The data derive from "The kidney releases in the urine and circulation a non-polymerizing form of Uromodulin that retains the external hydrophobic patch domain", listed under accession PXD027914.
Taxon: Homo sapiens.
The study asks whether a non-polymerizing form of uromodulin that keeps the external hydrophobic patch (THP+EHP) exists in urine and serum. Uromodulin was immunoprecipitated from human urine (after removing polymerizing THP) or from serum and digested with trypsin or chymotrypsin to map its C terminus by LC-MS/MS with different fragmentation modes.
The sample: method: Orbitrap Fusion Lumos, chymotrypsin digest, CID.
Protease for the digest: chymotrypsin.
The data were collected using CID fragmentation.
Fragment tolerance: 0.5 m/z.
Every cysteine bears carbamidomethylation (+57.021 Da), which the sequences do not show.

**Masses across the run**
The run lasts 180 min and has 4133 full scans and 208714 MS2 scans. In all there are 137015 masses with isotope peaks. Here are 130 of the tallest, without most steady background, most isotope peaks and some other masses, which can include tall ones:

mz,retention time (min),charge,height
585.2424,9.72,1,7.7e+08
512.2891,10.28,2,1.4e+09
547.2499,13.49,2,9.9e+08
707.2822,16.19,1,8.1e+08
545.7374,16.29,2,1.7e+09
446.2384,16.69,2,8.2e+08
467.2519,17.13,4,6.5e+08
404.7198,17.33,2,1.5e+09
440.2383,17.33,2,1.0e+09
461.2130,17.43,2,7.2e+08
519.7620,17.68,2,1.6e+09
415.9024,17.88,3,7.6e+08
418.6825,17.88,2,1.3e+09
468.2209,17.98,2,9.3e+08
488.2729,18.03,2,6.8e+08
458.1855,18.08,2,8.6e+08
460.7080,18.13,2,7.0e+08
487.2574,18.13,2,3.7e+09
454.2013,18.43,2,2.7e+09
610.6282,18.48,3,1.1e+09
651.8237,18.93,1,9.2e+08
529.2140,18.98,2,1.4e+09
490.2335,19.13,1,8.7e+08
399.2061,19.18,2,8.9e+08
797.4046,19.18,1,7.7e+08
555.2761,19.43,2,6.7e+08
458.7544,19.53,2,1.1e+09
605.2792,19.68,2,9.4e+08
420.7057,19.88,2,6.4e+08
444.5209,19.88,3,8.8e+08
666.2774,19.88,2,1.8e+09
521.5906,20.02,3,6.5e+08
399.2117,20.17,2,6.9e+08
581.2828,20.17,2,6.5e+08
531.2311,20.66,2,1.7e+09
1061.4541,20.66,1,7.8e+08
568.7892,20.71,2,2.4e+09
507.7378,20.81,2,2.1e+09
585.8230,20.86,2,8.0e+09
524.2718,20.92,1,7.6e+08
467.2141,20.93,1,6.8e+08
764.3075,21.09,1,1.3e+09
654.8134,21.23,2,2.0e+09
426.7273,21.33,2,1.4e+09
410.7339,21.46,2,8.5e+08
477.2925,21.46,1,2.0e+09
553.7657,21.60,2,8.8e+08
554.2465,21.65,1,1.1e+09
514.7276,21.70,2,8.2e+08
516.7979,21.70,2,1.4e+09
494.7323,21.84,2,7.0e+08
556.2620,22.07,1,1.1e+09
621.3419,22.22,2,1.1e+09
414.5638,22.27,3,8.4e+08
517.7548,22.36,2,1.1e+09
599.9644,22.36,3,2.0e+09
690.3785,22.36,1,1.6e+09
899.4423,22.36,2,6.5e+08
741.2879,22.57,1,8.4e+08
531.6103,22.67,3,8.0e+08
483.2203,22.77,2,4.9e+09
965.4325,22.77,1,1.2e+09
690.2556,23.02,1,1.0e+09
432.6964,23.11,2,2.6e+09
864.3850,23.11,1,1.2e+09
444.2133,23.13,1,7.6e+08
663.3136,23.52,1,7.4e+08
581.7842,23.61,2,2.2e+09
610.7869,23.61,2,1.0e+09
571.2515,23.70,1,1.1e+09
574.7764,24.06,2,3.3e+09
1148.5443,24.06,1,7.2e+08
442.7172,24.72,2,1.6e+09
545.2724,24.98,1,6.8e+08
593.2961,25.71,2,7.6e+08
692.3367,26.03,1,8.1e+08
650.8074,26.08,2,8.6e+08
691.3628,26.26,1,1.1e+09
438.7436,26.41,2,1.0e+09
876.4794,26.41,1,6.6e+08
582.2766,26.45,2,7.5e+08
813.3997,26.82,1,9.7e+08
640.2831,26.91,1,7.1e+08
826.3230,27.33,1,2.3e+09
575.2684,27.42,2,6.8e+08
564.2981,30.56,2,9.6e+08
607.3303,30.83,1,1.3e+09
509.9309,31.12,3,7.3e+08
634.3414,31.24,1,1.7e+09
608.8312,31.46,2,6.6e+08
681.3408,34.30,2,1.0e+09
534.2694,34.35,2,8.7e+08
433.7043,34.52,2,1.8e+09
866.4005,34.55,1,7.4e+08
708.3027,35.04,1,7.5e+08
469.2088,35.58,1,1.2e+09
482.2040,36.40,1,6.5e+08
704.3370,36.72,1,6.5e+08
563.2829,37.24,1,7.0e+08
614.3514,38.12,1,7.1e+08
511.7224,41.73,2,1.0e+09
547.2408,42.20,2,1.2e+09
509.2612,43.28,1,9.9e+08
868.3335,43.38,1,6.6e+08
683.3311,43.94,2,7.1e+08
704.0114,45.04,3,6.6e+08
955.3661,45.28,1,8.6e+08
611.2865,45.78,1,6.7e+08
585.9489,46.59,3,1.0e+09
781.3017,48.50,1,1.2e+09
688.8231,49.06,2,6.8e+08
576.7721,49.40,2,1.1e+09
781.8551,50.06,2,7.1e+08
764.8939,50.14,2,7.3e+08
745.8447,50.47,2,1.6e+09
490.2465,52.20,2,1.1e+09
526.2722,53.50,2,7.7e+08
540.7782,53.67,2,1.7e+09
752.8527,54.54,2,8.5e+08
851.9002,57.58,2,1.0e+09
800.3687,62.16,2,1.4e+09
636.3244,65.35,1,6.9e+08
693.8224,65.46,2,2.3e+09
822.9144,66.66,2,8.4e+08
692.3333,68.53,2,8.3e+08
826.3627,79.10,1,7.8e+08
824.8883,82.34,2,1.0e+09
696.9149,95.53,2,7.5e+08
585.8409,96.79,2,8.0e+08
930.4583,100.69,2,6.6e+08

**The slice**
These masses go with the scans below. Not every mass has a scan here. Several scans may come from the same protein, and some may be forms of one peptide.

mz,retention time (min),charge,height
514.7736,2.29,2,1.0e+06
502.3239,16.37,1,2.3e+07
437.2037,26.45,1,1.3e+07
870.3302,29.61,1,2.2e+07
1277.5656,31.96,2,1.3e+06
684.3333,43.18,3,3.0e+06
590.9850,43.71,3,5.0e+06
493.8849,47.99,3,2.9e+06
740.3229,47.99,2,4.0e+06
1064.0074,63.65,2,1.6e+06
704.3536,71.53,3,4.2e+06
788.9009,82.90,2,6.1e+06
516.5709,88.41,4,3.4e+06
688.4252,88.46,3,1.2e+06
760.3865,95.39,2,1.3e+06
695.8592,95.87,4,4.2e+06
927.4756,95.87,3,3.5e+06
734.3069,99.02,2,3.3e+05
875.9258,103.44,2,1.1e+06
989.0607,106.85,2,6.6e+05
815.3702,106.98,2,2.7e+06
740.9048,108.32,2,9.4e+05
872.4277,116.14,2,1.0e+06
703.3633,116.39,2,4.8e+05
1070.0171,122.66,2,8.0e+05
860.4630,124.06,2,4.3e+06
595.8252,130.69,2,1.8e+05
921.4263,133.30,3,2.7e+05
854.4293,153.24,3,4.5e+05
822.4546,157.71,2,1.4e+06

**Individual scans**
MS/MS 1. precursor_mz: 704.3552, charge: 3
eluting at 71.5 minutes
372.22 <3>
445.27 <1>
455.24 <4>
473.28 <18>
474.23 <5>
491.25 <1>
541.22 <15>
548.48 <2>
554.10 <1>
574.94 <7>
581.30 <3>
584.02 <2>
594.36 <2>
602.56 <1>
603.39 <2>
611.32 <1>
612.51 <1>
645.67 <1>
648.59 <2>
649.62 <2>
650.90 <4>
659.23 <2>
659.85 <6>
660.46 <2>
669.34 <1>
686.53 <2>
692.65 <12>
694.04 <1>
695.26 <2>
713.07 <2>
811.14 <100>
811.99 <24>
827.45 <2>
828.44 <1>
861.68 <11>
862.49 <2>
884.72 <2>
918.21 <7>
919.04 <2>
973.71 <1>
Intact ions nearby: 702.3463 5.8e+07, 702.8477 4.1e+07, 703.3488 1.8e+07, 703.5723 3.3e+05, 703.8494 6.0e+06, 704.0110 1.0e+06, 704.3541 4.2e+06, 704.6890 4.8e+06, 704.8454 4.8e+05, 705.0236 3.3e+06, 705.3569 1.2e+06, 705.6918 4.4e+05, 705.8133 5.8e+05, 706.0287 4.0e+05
Peptide candidates:
#1 EFLTPVEEAPKGM[Oxidation]LARGSY (90%)
Source protein: Rho GDP-dissociation inhibitor 1 (ARHGDIA, P52565)
Fragment assignments: b3-H2O (372.22), b4-H2O or b8 2+ (473.28), y15 3+ (541.22), y11 2+ (584.02), y13 2+ (713.07), y15 2+ (811.14), y16 2+ (861.68), y17 2+ (918.21)

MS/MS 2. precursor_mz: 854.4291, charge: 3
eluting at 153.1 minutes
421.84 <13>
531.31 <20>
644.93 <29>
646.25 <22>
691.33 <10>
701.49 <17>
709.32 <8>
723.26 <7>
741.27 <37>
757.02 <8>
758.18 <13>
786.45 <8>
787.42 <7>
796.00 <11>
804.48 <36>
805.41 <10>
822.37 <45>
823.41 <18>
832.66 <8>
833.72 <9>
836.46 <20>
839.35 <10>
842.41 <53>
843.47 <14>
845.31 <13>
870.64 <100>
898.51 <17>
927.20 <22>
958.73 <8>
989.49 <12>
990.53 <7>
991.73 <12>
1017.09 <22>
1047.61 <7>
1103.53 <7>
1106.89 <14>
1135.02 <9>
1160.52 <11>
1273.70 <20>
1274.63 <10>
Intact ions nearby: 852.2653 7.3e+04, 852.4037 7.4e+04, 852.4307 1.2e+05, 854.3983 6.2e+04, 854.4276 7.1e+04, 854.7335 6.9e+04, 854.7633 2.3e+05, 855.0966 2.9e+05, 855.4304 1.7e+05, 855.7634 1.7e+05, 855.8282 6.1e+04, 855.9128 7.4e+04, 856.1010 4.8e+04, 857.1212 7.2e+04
Peptide candidates:
#1 SYVTEELPQLINANFPVDPQRM (99%)
Source protein: S-formylglutathione hydrolase (ESD, P10768)
Fragment assignments: y7 2+ (421.84), y4 (531.31), y11 2+ (644.93), y5 (646.25), b6-H2O (691.33), y12 2+ (701.49), b6 (709.32), y13 2+ (758.18), b7 (822.37), b7 M+1 (823.41), y7 (842.41), y7 M+1 (843.47), y15 2+ (870.64), y16 2+ (927.20), b17 2+ (958.73), y8 (989.49), y8 M+1 (990.53), y17 2+ (991.73), y9 (1103.53), y19 2+ (1106.89), b10 (1160.52), b11 (1273.70), b11 M+1 (1274.63)

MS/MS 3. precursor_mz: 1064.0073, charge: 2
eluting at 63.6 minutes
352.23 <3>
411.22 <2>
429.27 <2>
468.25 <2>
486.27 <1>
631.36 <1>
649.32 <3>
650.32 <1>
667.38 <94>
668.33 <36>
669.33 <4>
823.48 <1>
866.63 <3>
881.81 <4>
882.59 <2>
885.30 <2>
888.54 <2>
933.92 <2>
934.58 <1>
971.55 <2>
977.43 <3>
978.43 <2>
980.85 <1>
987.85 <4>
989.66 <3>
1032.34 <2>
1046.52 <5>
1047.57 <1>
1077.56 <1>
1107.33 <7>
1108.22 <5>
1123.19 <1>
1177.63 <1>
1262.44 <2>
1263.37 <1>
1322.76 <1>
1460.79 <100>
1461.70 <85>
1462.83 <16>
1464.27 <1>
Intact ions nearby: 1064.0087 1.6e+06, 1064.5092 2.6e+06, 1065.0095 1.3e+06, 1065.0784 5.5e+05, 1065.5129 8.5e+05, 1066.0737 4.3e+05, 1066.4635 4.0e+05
Peptide candidates: unassigned

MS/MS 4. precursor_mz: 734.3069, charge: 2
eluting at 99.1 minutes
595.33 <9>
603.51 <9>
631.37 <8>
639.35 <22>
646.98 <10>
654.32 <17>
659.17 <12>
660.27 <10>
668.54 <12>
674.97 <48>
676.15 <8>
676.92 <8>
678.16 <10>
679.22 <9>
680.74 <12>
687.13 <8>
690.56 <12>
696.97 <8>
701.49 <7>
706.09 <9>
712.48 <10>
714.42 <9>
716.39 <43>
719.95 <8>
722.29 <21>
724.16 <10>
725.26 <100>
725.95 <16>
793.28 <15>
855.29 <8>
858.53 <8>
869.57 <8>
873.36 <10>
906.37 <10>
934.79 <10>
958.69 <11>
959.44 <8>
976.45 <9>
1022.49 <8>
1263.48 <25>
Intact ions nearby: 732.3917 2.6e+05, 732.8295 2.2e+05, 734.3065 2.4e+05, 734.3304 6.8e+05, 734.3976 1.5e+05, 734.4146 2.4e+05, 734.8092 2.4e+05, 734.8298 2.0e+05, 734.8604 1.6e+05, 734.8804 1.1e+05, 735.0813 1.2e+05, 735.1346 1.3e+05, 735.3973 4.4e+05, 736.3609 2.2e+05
Peptide candidates:
#1 NMQSTLDDATDAW (90%)
Source protein: Stomatin (STOM, P27105)
Fragment assignments: y6 (678.16), precursor-H2O 2+ (725.26), y7 (793.28), y8 (906.37), b9 (976.45), b12 (1263.48)

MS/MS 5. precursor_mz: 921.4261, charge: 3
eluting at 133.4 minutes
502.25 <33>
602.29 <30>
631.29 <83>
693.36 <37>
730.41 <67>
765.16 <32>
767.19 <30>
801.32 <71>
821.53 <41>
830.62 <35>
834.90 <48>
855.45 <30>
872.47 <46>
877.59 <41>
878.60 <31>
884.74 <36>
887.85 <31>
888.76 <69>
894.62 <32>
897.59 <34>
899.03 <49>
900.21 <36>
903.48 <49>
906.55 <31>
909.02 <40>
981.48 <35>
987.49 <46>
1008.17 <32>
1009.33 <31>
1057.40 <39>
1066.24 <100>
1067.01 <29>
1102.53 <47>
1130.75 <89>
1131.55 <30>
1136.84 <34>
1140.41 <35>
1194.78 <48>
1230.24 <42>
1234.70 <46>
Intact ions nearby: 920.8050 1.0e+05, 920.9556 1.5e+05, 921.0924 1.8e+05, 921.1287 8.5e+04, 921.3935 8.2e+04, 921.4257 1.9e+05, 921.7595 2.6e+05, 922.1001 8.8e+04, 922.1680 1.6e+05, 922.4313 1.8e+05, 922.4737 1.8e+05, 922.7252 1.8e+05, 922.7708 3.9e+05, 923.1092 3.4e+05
Peptide candidates:
#1 ELGGKSPNIIMSDADMDWAVEQAHF as its M+1 isotope (90%)
Source protein: Aldehyde dehydrogenase, mitochondrial (ALDH2, P05091)
Fragment assignments: y4 (502.25), y5 (631.29), y6 (730.41), b15 2+ (765.16), y7 (801.32), y22 3+ or b16-H2O 2+ (821.53), b16 2+ (830.62), b17 2+ (887.85), y8 (987.49), b20 2+ (1066.24), y9 (1102.53), b21 2+ (1130.75), b22 2+ (1194.78), b23 2+ (1230.24)

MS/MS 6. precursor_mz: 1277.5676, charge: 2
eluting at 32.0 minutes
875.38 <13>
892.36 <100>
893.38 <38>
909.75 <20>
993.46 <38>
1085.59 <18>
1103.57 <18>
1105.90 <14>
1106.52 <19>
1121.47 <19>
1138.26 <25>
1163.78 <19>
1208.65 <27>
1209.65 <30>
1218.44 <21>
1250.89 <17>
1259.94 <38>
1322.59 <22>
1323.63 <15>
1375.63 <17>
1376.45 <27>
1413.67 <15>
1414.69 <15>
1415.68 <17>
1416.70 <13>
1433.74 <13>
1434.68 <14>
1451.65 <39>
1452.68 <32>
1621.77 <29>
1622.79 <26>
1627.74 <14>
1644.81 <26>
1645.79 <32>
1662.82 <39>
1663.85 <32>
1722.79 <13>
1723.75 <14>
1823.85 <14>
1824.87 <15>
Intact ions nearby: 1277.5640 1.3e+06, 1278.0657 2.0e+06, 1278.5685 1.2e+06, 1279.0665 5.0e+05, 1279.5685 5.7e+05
Peptide candidates:
#1 EVDGTTQTTGIENSKTPQNSADCT (99%)
Fragment assignments: y8-NH3 (875.38), y8 (892.36), y8 M+1 (893.38), y9 (993.46), b11-H2O (1085.59), b11 (1103.57), y10 (1121.47), b22 2+ (1138.26), y22 2+ (1163.78), y11 (1208.65), y12 (1322.59), y12 M+1 (1323.63), b14-H2O (1415.68), b14-H2O M+1 (1416.70), b14 (1433.74), y13-NH3 (1434.68), y13 (1451.65), y13 M+1 (1452.68), y15 (1621.77), y15 M+1 (1622.79), b16-H2O (1644.81), b16-NH3 (1645.79), b16 (1662.82), b16 M+1 (1663.85), y16 (1722.79), y16 M+1 (1723.75), y17 (1823.85), y17 M+1 (1824.87)

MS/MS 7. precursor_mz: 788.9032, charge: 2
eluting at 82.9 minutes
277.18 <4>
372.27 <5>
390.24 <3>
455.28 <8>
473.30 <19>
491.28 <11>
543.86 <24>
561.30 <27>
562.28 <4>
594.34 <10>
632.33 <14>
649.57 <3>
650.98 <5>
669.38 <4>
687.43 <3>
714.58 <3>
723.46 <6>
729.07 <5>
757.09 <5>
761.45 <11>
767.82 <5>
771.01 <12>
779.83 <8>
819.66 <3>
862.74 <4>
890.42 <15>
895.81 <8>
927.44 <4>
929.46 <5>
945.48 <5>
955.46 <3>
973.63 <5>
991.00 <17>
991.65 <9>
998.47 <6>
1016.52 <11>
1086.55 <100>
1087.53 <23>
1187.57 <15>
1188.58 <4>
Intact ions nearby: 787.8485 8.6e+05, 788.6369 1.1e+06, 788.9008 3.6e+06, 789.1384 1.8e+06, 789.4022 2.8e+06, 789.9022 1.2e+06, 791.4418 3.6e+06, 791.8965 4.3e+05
Compared with scan 1, the neutral mass is about 534.25 Da lighter. Shifted by that mass, divided by the ion's charge: scan 1's y15 2+ to 543.86 (y10 2+ here), y16 2+ to 594.34 (y11 2+ here), y17 2+ to 650.98 (y12 2+ here).
Peptide candidates:
#1 EFLTPVEEAPKGM[Oxidation]L (99%)
Source protein: Rho GDP-dissociation inhibitor 1 (ARHGDIA, P52565) (or a close relative)
Fragment assignments: b2 (277.18), b3 (390.24), b4-H2O (473.30), b4 (491.28), y10 2+ (543.86), y5 (561.30), y5 M+1 (562.28), y11 2+ (594.34), y6 (632.33), y12 2+ (650.98), b6-H2O (669.38), b6 (687.43), b13 2+ (723.46), y7 (761.45), precursor-H2O 2+ (779.83), y8 (890.42), b8-H2O (927.44), b8 (945.48), b9-H2O (998.47), b9 (1016.52), y10 (1086.55), y10 M+1 (1087.53), y11 (1187.57), y11 M+1 (1188.58)

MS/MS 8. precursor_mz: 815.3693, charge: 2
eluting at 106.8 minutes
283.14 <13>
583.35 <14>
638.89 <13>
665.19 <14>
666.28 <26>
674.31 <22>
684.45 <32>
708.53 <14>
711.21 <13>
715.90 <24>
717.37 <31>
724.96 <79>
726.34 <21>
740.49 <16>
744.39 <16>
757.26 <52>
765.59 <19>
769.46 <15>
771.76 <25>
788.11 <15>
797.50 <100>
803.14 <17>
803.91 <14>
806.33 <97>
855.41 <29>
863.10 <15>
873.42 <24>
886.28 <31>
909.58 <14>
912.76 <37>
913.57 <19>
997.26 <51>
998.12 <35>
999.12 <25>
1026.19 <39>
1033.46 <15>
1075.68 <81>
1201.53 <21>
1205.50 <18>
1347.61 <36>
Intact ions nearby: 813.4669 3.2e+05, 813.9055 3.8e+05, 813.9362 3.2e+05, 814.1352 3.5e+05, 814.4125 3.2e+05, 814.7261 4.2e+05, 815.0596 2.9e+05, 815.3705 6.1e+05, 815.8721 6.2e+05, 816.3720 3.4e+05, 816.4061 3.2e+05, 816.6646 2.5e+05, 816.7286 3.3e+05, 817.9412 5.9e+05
Peptide candidates:
#1 TLTISDVQ[Deamidated]CADAATY (80%)
Fragment assignments: y2 (283.14), precursor-H2O 2+ (806.33), y11 (1201.53), b11 (1205.50), b13 (1347.61)

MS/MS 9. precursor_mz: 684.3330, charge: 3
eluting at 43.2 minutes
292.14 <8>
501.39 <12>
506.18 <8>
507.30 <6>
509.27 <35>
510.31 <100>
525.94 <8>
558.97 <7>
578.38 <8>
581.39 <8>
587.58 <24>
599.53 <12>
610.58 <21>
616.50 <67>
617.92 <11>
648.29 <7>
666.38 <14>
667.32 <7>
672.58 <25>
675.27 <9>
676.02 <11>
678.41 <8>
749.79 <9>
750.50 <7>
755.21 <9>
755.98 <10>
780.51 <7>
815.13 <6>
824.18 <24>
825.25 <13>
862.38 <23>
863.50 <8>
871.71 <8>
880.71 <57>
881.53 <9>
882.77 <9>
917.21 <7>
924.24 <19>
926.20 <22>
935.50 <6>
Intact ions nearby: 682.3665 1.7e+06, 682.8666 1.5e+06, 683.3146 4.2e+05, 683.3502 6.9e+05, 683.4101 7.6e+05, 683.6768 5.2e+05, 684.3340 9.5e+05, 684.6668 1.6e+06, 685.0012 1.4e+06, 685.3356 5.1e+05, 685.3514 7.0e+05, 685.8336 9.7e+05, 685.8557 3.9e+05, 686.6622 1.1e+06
Peptide candidates:
#1 SIKSRFTDDDKTDHLSW (99%)
Source protein: Rho GDP-dissociation inhibitor 1 (ARHGDIA, P52565)
Fragment assignments: y2 (292.14), y8 2+ (501.39), b9 2+ (525.94), y9 2+ (558.97), b15 3+ (587.58), y10 2+ (616.50), y15 3+ (617.92), precursor-H2O 3+ (678.41), b13 2+ (755.21), b14-H2O 2+ (815.13), b14 2+ (824.18), y14 2+ (862.38), b15 2+ (880.71), b16 2+ (924.24), y15 2+ (926.20), b8 (935.50)

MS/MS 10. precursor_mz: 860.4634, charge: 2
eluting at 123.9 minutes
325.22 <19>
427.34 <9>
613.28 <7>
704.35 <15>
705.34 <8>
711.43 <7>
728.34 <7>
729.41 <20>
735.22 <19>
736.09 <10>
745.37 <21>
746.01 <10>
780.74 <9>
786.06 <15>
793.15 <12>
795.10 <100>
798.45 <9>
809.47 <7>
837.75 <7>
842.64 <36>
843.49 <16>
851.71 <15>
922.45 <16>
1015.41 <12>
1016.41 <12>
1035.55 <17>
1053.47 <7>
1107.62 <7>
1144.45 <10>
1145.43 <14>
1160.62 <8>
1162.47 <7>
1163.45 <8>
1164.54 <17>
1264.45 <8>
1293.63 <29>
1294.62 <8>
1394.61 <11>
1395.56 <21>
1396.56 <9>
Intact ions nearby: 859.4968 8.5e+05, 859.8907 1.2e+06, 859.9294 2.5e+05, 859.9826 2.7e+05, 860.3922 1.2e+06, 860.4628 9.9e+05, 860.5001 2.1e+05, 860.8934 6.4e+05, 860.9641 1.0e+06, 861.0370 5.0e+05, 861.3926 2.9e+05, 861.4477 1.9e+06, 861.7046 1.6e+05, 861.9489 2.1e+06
Peptide candidates:
#1 RDPDEPVLLEEPVVL (99%)
Source protein: Aldo-keto reductase family 1 member A1 (AKR1A1, P14550)
Fragment assignments: y4 (427.34), b5 (613.28), b13 2+ (745.37), b14 2+ (795.10), y7 (798.45), b7 (809.47), precursor-H2O 2+ (851.71), b8 (922.45), b9 (1035.55), y10 (1107.62), b10 (1164.54), b11 (1293.63), b11 M+1 (1294.62)

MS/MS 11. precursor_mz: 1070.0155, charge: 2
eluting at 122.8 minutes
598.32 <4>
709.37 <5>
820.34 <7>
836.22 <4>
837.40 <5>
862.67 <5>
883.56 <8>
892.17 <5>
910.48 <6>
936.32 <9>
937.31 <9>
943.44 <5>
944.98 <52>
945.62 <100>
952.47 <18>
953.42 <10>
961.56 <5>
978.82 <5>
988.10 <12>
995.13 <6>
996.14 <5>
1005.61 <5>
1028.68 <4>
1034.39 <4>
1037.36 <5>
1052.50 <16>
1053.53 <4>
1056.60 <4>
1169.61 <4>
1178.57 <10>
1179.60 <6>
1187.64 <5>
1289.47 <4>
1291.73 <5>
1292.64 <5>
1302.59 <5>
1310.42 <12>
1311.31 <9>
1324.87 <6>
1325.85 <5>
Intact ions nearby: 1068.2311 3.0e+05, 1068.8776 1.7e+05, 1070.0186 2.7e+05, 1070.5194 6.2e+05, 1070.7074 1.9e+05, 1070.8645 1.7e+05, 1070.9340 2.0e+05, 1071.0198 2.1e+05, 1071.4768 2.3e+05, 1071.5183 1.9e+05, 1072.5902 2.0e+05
Peptide candidates:
#1 SYPGSQLDILIDQGKDDQF (90%)
Source protein: S-formylglutathione hydrolase (ESD, P10768)
Fragment assignments: y6 (709.37), y7 (837.40), b9-H2O (943.44), y17 2+ (944.98), y8 (952.47), y8 M+1 (953.42), b9 (961.56), b10-H2O (1056.60), b11-H2O (1169.61), y10 (1178.57), y10 M+1 (1179.60), b11 (1187.64), y11 (1291.73), y11 M+1 (1292.64), b12 (1302.59)

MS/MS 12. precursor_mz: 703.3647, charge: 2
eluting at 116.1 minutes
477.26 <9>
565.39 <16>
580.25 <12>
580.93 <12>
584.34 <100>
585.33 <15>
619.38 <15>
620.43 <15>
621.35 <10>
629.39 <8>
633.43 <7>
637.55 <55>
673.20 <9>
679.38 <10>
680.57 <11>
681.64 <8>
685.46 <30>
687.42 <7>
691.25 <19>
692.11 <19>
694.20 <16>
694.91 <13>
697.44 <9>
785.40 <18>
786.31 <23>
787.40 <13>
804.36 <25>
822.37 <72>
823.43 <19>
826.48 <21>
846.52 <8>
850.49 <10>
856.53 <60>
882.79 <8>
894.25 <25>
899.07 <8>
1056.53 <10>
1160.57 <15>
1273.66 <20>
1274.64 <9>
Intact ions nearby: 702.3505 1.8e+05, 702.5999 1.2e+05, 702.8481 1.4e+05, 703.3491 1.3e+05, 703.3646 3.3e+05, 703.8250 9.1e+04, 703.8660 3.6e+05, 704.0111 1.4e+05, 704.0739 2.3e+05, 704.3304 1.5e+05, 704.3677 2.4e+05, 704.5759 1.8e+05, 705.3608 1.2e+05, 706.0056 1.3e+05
Compared with scan 2, this peptide measures about 1155.55 Da lighter. The peaks in common include that scan's b7, b10 and b11.
Peptide candidates:
#1 SYVTEELPQLIN (99%)
Source protein: S-formylglutathione hydrolase (ESD, P10768)
Fragment assignments: b5 (580.25), y5 (584.34), y5 M+1 (585.33), y6-H2O (679.38), b6-H2O (691.25), precursor-H2O 2+ (694.20), y6 (697.44), b7-H2O (804.36), b7 (822.37), b7 M+1 (823.43), y7 (826.48), y9 (1056.53), b10 (1160.57), b11 (1273.66), b11 M+1 (1274.64)

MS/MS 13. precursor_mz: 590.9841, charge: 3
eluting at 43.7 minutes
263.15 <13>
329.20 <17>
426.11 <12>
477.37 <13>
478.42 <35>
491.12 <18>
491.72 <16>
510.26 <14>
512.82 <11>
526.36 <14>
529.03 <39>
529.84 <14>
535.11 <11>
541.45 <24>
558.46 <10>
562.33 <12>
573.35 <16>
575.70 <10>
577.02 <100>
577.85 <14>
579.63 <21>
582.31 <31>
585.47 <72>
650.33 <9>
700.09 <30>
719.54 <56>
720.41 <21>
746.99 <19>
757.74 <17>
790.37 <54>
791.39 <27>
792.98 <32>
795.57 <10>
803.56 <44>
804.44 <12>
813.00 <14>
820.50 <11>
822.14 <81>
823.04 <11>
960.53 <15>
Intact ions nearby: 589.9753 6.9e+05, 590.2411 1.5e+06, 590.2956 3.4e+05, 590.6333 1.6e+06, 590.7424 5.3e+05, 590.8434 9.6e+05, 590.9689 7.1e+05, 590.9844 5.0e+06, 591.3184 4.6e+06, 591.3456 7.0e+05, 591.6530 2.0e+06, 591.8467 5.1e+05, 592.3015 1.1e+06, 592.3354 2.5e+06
Peptide candidates:
#1 KEDVGPGKAVPREELF (99%)
Source protein: Aldo-keto reductase family 1 member A1 (AKR1A1, P14550)
Fragment assignments: b10 2+ (491.12), b5 (529.03), b5 M+1 (529.84), y10 2+ (573.35), y12 2+ (650.33), y13 2+ (700.09), b14 2+ (746.99), y14 2+ (757.74), y6 (790.37), y6 M+1 (791.39), b15 2+ (803.56), y15-H2O 2+ (813.00), y15 2+ (822.14), y8 (960.53)

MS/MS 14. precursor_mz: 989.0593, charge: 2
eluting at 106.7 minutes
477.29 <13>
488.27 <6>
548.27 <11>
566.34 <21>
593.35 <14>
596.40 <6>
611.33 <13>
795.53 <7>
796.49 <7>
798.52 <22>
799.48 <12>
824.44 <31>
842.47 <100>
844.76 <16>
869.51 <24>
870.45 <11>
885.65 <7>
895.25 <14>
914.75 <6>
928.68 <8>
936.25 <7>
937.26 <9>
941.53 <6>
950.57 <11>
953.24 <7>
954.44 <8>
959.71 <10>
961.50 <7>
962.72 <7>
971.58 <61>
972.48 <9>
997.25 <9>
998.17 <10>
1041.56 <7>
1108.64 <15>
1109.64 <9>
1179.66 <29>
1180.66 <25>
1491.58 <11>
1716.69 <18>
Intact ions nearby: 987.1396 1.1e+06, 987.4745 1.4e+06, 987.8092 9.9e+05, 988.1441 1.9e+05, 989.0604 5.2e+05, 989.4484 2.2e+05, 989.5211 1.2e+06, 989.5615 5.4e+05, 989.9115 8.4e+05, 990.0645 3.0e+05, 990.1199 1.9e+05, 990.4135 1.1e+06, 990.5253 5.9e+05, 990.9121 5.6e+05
Peptide candidates:
#1 LGRVAVSADPNVPNVVVTGL (90%)
Source protein: Rho GDP-dissociation inhibitor 1 (ARHGDIA, P52565)
Fragment assignments: y5 (488.27), b6 (596.40), y8 (798.52), y8 M+1 (799.48), b17 2+ (844.76), b9 (869.51), b9 M+1 (870.45), b18 2+ or y18-H2O 2+ (895.25), y11 (1108.64), y11 M+1 (1109.64), b12 (1179.66), b12 M+1 (1180.66)

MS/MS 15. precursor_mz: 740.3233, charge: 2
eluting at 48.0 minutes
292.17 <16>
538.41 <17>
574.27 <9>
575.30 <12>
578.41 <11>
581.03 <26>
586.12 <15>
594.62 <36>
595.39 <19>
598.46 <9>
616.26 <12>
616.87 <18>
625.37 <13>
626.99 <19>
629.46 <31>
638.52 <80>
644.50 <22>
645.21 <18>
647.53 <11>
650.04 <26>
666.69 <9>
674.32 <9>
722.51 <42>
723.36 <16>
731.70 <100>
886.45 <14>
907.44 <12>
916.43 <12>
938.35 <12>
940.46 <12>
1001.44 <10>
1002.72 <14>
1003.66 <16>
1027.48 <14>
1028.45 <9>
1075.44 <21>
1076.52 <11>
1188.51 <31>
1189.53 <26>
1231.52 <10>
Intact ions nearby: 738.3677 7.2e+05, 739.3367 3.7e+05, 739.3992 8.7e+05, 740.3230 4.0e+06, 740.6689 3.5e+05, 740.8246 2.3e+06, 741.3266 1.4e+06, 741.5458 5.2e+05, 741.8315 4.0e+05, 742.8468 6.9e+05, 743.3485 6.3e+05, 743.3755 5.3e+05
Compared with scan 9, the neutral mass is about 571.35 Da lighter. Recurring here: that scan's y2 and y10 2+. Moved by the same mass, divided by the ion's charge: that scan's b14 2+ to 538.41 (b9 2+ here), b16 2+ to 638.52 (b11 2+ here).
Peptide candidates:
#1 FTDDDKTDHLSW (99%)
Source protein: Rho GDP-dissociation inhibitor 1 (ARHGDIA, P52565)
Fragment assignments: y2 (292.17), b9 2+ (538.41), y10 2+ (616.26), b11-H2O 2+ (629.46), b11 2+ (638.52), b6 (722.51), b6 M+1 (723.36), precursor-H2O 2+ (731.70), y7 (886.45), b8 (938.35), y8 (1001.44), b9 (1075.44), b9 M+1 (1076.52), b10 (1188.51), b10 M+1 (1189.53), y10 (1231.52)

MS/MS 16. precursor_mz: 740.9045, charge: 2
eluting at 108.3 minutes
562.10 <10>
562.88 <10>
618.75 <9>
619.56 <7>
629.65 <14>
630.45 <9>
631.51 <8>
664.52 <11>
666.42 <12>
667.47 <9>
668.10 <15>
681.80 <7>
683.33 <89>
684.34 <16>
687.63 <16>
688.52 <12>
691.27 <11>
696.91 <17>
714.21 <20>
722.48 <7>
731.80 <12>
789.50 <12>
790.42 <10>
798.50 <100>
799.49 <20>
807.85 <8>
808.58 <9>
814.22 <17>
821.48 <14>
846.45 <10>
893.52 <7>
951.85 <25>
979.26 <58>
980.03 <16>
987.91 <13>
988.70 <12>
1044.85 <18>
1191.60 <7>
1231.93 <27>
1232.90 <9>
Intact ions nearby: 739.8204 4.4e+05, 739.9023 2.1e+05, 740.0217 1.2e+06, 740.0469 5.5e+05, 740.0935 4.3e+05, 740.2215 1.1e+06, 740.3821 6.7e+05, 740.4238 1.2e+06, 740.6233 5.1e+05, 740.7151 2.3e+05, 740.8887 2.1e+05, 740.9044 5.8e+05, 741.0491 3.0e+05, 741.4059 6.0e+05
Peptide candidates:
#1 VSADPNVPNVVVTGL (60%)
Source protein: Rho GDP-dissociation inhibitor 1 (ARHGDIA, P52565), if the peptide is right
Fragment assignments: b7 (683.33), b7 M+1 (684.34), precursor-H2O 2+ (731.80), y8 (798.50), y8 M+1 (799.49), b12 (1191.60)

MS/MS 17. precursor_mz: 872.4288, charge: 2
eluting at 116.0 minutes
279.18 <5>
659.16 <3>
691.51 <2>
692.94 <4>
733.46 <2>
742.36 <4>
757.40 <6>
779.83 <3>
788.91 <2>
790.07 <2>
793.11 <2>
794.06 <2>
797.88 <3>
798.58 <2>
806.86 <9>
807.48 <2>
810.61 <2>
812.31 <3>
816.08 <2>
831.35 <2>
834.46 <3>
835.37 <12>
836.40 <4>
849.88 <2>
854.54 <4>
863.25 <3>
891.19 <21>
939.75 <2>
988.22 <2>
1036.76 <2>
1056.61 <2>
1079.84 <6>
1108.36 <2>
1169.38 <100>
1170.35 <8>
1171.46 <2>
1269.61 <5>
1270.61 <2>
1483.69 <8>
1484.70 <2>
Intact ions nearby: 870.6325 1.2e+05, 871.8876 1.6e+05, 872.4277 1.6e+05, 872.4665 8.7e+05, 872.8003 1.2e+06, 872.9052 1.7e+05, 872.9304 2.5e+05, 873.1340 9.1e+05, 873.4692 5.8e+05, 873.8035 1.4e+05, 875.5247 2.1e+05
Peptide candidates:
#1 VADTSLTDMHVVDVEL (99%)
Source protein: Aspartate dehydrogenase domain-containing protein (ASPDH, A6ND91)
Fragment assignments: b13 2+ (692.94), b14 2+ (742.36), b15 2+ (806.86), y7 (810.61), b12 (1269.61), b14 (1483.69), b14 M+1 (1484.70)

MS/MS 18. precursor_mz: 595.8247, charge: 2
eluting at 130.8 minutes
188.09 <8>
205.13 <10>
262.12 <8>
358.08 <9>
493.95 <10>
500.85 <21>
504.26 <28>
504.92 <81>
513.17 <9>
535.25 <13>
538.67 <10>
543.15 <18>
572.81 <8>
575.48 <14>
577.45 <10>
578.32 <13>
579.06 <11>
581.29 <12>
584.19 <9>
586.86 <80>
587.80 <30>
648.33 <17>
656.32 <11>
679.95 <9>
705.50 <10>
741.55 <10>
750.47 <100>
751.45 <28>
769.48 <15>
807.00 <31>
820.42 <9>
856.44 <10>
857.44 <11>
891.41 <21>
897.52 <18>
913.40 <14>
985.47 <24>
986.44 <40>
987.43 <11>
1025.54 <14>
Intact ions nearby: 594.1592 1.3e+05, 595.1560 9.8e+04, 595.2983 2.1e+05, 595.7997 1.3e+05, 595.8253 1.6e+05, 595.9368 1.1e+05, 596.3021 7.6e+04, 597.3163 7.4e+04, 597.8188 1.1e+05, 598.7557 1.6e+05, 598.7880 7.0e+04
Peptide candidates:
#1 SIVAGDLLQQF (99%)
Source protein: Protocadherin Fat 1 (FAT1, Q14517)
Fragment assignments: y4 (535.25), b6 (543.15), precursor-H2O 2+ (586.86), y5 (648.33), b7 (656.32), b8 (769.48), y7 (820.42), y8 (891.41), b9 (897.52), b10 (1025.54)

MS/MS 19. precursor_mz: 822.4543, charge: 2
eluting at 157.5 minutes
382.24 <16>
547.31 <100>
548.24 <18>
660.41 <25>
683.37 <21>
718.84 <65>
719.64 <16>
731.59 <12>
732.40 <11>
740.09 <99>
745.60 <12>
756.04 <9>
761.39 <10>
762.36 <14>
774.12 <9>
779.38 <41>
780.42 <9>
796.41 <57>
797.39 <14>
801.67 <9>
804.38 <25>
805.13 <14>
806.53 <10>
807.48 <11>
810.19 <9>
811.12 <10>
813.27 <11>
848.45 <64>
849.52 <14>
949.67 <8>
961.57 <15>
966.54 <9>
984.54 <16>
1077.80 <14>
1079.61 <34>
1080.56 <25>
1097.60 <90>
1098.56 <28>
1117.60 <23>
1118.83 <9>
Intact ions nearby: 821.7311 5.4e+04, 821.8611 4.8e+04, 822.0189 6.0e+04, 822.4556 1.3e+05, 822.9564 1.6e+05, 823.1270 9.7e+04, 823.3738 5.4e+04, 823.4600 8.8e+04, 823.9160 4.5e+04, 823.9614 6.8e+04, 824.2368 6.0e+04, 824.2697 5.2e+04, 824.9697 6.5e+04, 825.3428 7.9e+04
Peptide candidates:
#1 ILNDNLISTLPANVF (90%)
Source protein: SLIT and NTRK-like protein 1 (SLITRK1, Q96PX8)
Fragment assignments: y5 (547.31), y5 M+1 (548.24), y6 (660.41), b6 (683.37), y7 (761.39), b7 (796.41), b7 M+1 (797.39), y8 (848.45), y8 M+1 (849.52), y9 (961.57), b9-H2O (966.54), b9 (984.54), b10-H2O (1079.61), b10 (1097.60), b10 M+1 (1098.56)

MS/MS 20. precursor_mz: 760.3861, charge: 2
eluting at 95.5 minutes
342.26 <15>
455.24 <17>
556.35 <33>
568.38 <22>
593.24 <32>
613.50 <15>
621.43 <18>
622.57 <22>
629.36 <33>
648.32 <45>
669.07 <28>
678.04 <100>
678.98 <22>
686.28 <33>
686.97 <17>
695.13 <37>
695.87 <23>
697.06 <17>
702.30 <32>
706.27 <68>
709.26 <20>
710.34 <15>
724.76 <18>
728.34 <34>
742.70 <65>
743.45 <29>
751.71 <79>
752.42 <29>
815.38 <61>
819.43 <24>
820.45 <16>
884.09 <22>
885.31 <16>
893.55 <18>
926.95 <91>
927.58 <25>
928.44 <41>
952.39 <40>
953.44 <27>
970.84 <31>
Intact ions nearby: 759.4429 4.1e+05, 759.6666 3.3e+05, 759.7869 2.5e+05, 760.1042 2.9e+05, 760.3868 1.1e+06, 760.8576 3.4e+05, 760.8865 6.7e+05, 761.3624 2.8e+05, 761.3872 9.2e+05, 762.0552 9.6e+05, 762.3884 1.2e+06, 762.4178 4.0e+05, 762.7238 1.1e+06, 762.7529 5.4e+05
Against scan 11, this peptide measures about 619.26 Da lighter. Recurring here: scan 11's y6 and y8. Shifted by that mass: scan 11's b9 to 342.26 (b3 here), b11 to 568.38 (b5 here).
Peptide candidates:
#1 LDILIDQGKDDQF (99%)
Source protein: S-formylglutathione hydrolase (ESD, P10768)
Fragment assignments: b3 (342.26), b4 (455.24), b10 2+ (556.35), b5 (568.38), b12 2+ (678.04), y6 (709.26), precursor-H2O 2+ (751.71), y7-H2O (819.43), y7-H2O M+1 (820.45), y8 (952.39), y8 M+1 (953.44)

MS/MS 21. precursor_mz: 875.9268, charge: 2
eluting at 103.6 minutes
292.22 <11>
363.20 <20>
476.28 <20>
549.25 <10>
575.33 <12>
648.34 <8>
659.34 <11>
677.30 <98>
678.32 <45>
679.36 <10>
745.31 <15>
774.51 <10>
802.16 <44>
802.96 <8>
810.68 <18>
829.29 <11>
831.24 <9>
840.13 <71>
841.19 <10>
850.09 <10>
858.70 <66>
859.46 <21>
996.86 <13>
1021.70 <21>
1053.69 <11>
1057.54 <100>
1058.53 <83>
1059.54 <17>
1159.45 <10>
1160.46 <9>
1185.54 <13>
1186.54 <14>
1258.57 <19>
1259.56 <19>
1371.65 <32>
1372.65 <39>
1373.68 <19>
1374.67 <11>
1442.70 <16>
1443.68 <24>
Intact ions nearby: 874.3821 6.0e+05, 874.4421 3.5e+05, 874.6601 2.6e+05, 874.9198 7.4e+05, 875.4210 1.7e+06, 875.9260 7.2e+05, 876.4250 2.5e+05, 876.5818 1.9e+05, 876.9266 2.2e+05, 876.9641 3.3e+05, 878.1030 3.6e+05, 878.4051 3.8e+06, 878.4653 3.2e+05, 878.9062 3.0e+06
Peptide candidates: no confident match

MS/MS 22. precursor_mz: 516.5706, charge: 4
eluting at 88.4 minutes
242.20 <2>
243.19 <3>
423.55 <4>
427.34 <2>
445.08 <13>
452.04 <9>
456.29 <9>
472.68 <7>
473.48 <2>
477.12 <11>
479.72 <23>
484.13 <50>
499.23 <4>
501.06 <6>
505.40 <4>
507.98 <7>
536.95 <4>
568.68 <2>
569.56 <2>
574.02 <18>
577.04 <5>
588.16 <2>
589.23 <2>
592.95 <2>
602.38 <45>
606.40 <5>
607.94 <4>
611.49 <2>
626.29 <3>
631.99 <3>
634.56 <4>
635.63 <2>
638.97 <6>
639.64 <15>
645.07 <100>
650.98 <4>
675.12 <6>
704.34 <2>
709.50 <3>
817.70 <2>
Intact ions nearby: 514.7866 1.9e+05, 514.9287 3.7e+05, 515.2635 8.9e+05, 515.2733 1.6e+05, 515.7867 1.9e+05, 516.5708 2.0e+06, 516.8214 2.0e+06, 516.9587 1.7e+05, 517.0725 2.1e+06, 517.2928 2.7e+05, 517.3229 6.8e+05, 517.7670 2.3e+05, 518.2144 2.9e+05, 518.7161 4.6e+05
Peptide candidates:
#1 GIKVERVEIKDVKLPVQL (95%)
Source protein: Stomatin (STOM, P27105)
Fragment assignments: y2-H2O (242.20), y2-NH3 (243.19), b16 3+ (602.38), b11 2+ (634.56), b17 3+ (645.07)

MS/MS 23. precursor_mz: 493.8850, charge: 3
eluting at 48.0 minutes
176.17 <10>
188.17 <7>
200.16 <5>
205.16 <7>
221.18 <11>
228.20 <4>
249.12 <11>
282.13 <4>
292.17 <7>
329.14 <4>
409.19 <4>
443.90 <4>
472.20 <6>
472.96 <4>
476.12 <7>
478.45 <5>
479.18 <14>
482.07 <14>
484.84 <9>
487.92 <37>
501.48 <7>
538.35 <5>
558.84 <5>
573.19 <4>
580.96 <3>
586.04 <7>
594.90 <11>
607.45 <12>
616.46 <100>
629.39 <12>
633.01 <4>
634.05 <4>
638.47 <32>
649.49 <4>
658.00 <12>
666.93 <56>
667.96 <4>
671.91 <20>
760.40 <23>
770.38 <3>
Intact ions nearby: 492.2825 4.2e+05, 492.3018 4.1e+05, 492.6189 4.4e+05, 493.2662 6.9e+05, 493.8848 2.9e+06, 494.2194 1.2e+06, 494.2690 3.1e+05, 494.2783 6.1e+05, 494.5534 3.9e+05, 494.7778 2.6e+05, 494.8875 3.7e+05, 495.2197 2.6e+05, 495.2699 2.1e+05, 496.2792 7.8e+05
The same neutral mass as scan 15, in a different charge state and at about the same time. The peaks in common include scan 15's b9 2+, b11 2+, y2 and y10 2+.
Peptide candidates:
#1 FTDDDKTDHLSW (99%)
Source protein: Rho GDP-dissociation inhibitor 1 (ARHGDIA, P52565)
Fragment assignments: y1 (205.16), a2 (221.18), b2 (249.12), y2 (292.17), y7 2+ (443.90), b4 (479.18), precursor-H2O 3+ (487.92), y8 2+ (501.48), b9 2+ (538.35), y9 2+ (558.84), b10 2+ (594.90), y10-H2O 2+ (607.45), y10 2+ (616.46), b11-H2O 2+ (629.39), b11 2+ (638.47), y11-H2O 2+ (658.00), y11 2+ (666.93)

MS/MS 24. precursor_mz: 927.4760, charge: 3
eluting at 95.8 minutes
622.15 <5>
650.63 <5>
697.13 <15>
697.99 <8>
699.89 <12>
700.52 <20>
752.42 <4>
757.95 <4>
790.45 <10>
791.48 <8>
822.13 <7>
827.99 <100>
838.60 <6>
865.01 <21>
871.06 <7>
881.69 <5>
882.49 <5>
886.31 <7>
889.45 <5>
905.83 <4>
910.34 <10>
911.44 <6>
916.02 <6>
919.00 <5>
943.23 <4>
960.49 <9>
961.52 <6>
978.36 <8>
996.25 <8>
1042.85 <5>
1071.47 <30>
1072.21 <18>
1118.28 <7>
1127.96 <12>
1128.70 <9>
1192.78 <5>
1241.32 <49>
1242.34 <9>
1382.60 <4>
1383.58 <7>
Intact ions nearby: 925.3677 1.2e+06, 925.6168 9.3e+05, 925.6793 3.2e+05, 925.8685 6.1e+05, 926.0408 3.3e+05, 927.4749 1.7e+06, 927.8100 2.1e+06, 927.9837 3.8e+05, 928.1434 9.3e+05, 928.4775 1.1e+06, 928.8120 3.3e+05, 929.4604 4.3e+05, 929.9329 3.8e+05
Relative to scan 13, the neutral mass is about 1009.48 Da heavier. The peaks in common include that scan's y6, y8, y13 2+ and y15 2+. Moved by the same mass, divided by the ion's charge: that scan's b10 2+ to 996.25 (b20 2+ here).
Peptide candidates:
#1 GNEPEIGEALKEDVGPGKAVPREELF (90%)
Source protein: Aldo-keto reductase family 1 member A1 (AKR1A1, P14550)
Fragment assignments: b7 (697.13), b7 M+1 (697.99), y13 2+ (699.89), y6 (790.45), y15 2+ (822.13), y7 (889.45), y8 (960.49), y8 M+1 (961.52), b20 2+ (996.25), y20 2+ (1071.47), y21 2+ (1127.96), b13 (1382.60)

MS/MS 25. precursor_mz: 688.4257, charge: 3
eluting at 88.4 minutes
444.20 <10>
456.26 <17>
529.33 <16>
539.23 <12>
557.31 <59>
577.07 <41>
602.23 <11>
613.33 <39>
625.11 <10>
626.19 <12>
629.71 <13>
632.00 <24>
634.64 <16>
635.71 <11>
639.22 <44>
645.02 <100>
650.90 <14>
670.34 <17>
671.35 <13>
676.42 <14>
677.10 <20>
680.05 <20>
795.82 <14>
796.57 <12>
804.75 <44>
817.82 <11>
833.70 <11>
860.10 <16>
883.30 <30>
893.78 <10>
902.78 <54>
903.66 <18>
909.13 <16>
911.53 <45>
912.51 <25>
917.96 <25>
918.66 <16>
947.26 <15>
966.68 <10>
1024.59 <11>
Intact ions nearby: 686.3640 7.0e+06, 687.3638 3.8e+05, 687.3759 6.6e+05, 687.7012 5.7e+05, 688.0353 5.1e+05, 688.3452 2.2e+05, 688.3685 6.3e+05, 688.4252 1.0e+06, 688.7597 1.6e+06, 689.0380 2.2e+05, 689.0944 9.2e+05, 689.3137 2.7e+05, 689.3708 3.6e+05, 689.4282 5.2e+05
The same neutral mass as scan 22, at another charge and at about the same time. Recurring here: that scan's b11 2+, b16 3+ and b17 3+.
Peptide candidates:
#1 GIKVERVEIKDVKLPVQL (99%)
Source protein: Stomatin (STOM, P27105)
Fragment assignments: y10 2+ or b10 2+ (577.07), b16 3+ (602.23), y16 3+ (632.00), b11 2+ (634.64), b17 3+ (645.02), y7 (796.57), b14 2+ (804.75), y14 2+ (833.70), y15 2+ (883.30), b16 2+ (902.78), y8 or b8 (911.53), y16 2+ (947.26), b17 2+ (966.68), b9 (1024.59)

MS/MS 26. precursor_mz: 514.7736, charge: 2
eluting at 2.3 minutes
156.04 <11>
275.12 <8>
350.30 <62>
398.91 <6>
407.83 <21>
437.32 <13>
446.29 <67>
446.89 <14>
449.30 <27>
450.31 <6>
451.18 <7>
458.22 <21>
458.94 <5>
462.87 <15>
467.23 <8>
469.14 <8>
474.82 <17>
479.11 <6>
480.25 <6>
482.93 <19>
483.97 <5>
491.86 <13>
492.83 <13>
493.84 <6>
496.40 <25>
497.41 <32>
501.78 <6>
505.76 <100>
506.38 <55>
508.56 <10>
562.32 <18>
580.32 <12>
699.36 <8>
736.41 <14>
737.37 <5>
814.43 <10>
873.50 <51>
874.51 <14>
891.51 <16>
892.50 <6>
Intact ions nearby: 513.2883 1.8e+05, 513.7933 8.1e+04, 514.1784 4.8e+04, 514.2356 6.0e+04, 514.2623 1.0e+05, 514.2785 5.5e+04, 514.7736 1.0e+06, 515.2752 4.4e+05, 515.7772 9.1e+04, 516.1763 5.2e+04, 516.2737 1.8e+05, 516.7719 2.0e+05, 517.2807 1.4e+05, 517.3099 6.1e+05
Peptide candidates:
#1 ITDHIRHH (99%)
Source protein: S-formylglutathione hydrolase (ESD, P10768)
Fragment assignments: y1 (156.04), y2-H2O (275.12), y5 2+ (350.30), y6-H2O 2+ (398.91), y6 2+ (407.83), b7 2+ (437.32), y3 (449.30), y3 M+1 (450.31), y7 2+ (458.22), b4 (467.23), precursor-H2O 2+ (505.76), y4 or b5-H2O (562.32), b5 (580.32), y5 (699.36), b6 (736.41), b6 M+1 (737.37), y6 (814.43), b7 (873.50), b7 M+1 (874.51)

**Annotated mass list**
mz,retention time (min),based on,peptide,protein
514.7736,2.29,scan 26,ITDHIRHH,ESD
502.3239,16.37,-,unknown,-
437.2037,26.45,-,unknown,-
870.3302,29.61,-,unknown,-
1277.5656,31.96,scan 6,EVDGTTQTTGIENSKTPQNSADCT,-
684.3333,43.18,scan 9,SIKSRFTDDDKTDHLSW,ARHGDIA
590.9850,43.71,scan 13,KEDVGPGKAVPREELF,AKR1A1
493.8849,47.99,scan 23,FTDDDKTDHLSW,ARHGDIA
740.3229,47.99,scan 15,FTDDDKTDHLSW,ARHGDIA
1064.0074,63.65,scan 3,unknown,-
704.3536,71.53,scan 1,EFLTPVEEAPKGM[Oxidation]LARGSY,ARHGDIA
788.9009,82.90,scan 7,EFLTPVEEAPKGM[Oxidation]L,ARHGDIA (or a close relative)
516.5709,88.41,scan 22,GIKVERVEIKDVKLPVQL,STOM
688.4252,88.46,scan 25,GIKVERVEIKDVKLPVQL,STOM
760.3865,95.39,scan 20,LDILIDQGKDDQF,ESD
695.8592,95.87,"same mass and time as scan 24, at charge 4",GNEPEIGEALKEDVGPGKAVPREELF,AKR1A1
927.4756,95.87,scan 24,GNEPEIGEALKEDVGPGKAVPREELF,AKR1A1
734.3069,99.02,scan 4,NMQSTLDDATDAW,STOM
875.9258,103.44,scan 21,unknown,-
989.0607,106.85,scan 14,LGRVAVSADPNVPNVVVTGL,ARHGDIA
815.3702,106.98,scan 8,TLTISDVQ[Deamidated]CADAATY (uncertain),-
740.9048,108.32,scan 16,VSADPNVPNVVVTGL (uncertain),"ARHGDIA, if the peptide is right"
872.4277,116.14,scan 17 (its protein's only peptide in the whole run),VADTSLTDMHVVDVEL,ASPDH (rests on one peptide)
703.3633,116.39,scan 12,SYVTEELPQLIN,ESD
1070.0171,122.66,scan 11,SYPGSQLDILIDQGKDDQF,ESD
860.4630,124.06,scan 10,RDPDEPVLLEEPVVL,AKR1A1
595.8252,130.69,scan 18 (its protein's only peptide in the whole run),SIVAGDLLQQF,FAT1 (rests on one peptide)
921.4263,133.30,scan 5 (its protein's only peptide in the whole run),ELGGKSPNIIMSDADMDWAVEQAHF as its M+1 isotope,ALDH2 (rests on one peptide)
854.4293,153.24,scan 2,SYVTEELPQLINANFPVDPQRM,ESD
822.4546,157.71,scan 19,ILNDNLISTLPANVF,SLITRK1

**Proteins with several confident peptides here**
- Scans 1, 7, 9, 14, 15 and 23: 5 peptides of Rho GDP-dissociation inhibitor 1 (ARHGDIA, P52565). These scans cover residues 56-75 and 157-192 of its 204 residues. 1 of the peptides could also come from a close relative. Scan 16 may belong here too.
- Scans 2, 11, 12, 20 and 26: 5 peptides of S-formylglutathione hydrolase (ESD, P10768). These scans cover residues 122-143, 210-228 and 269-276 of its 282 residues.
- Scans 4, 22 and 25: 2 peptides of Stomatin (STOM, P27105). These scans cover residues 173-203 of its 288 residues.
- Scans 10, 13 and 24: 3 peptides of Aldo-keto reductase family 1 member A1 (AKR1A1, P14550). These scans cover residues 51-76 and 221-235 of its 325 residues.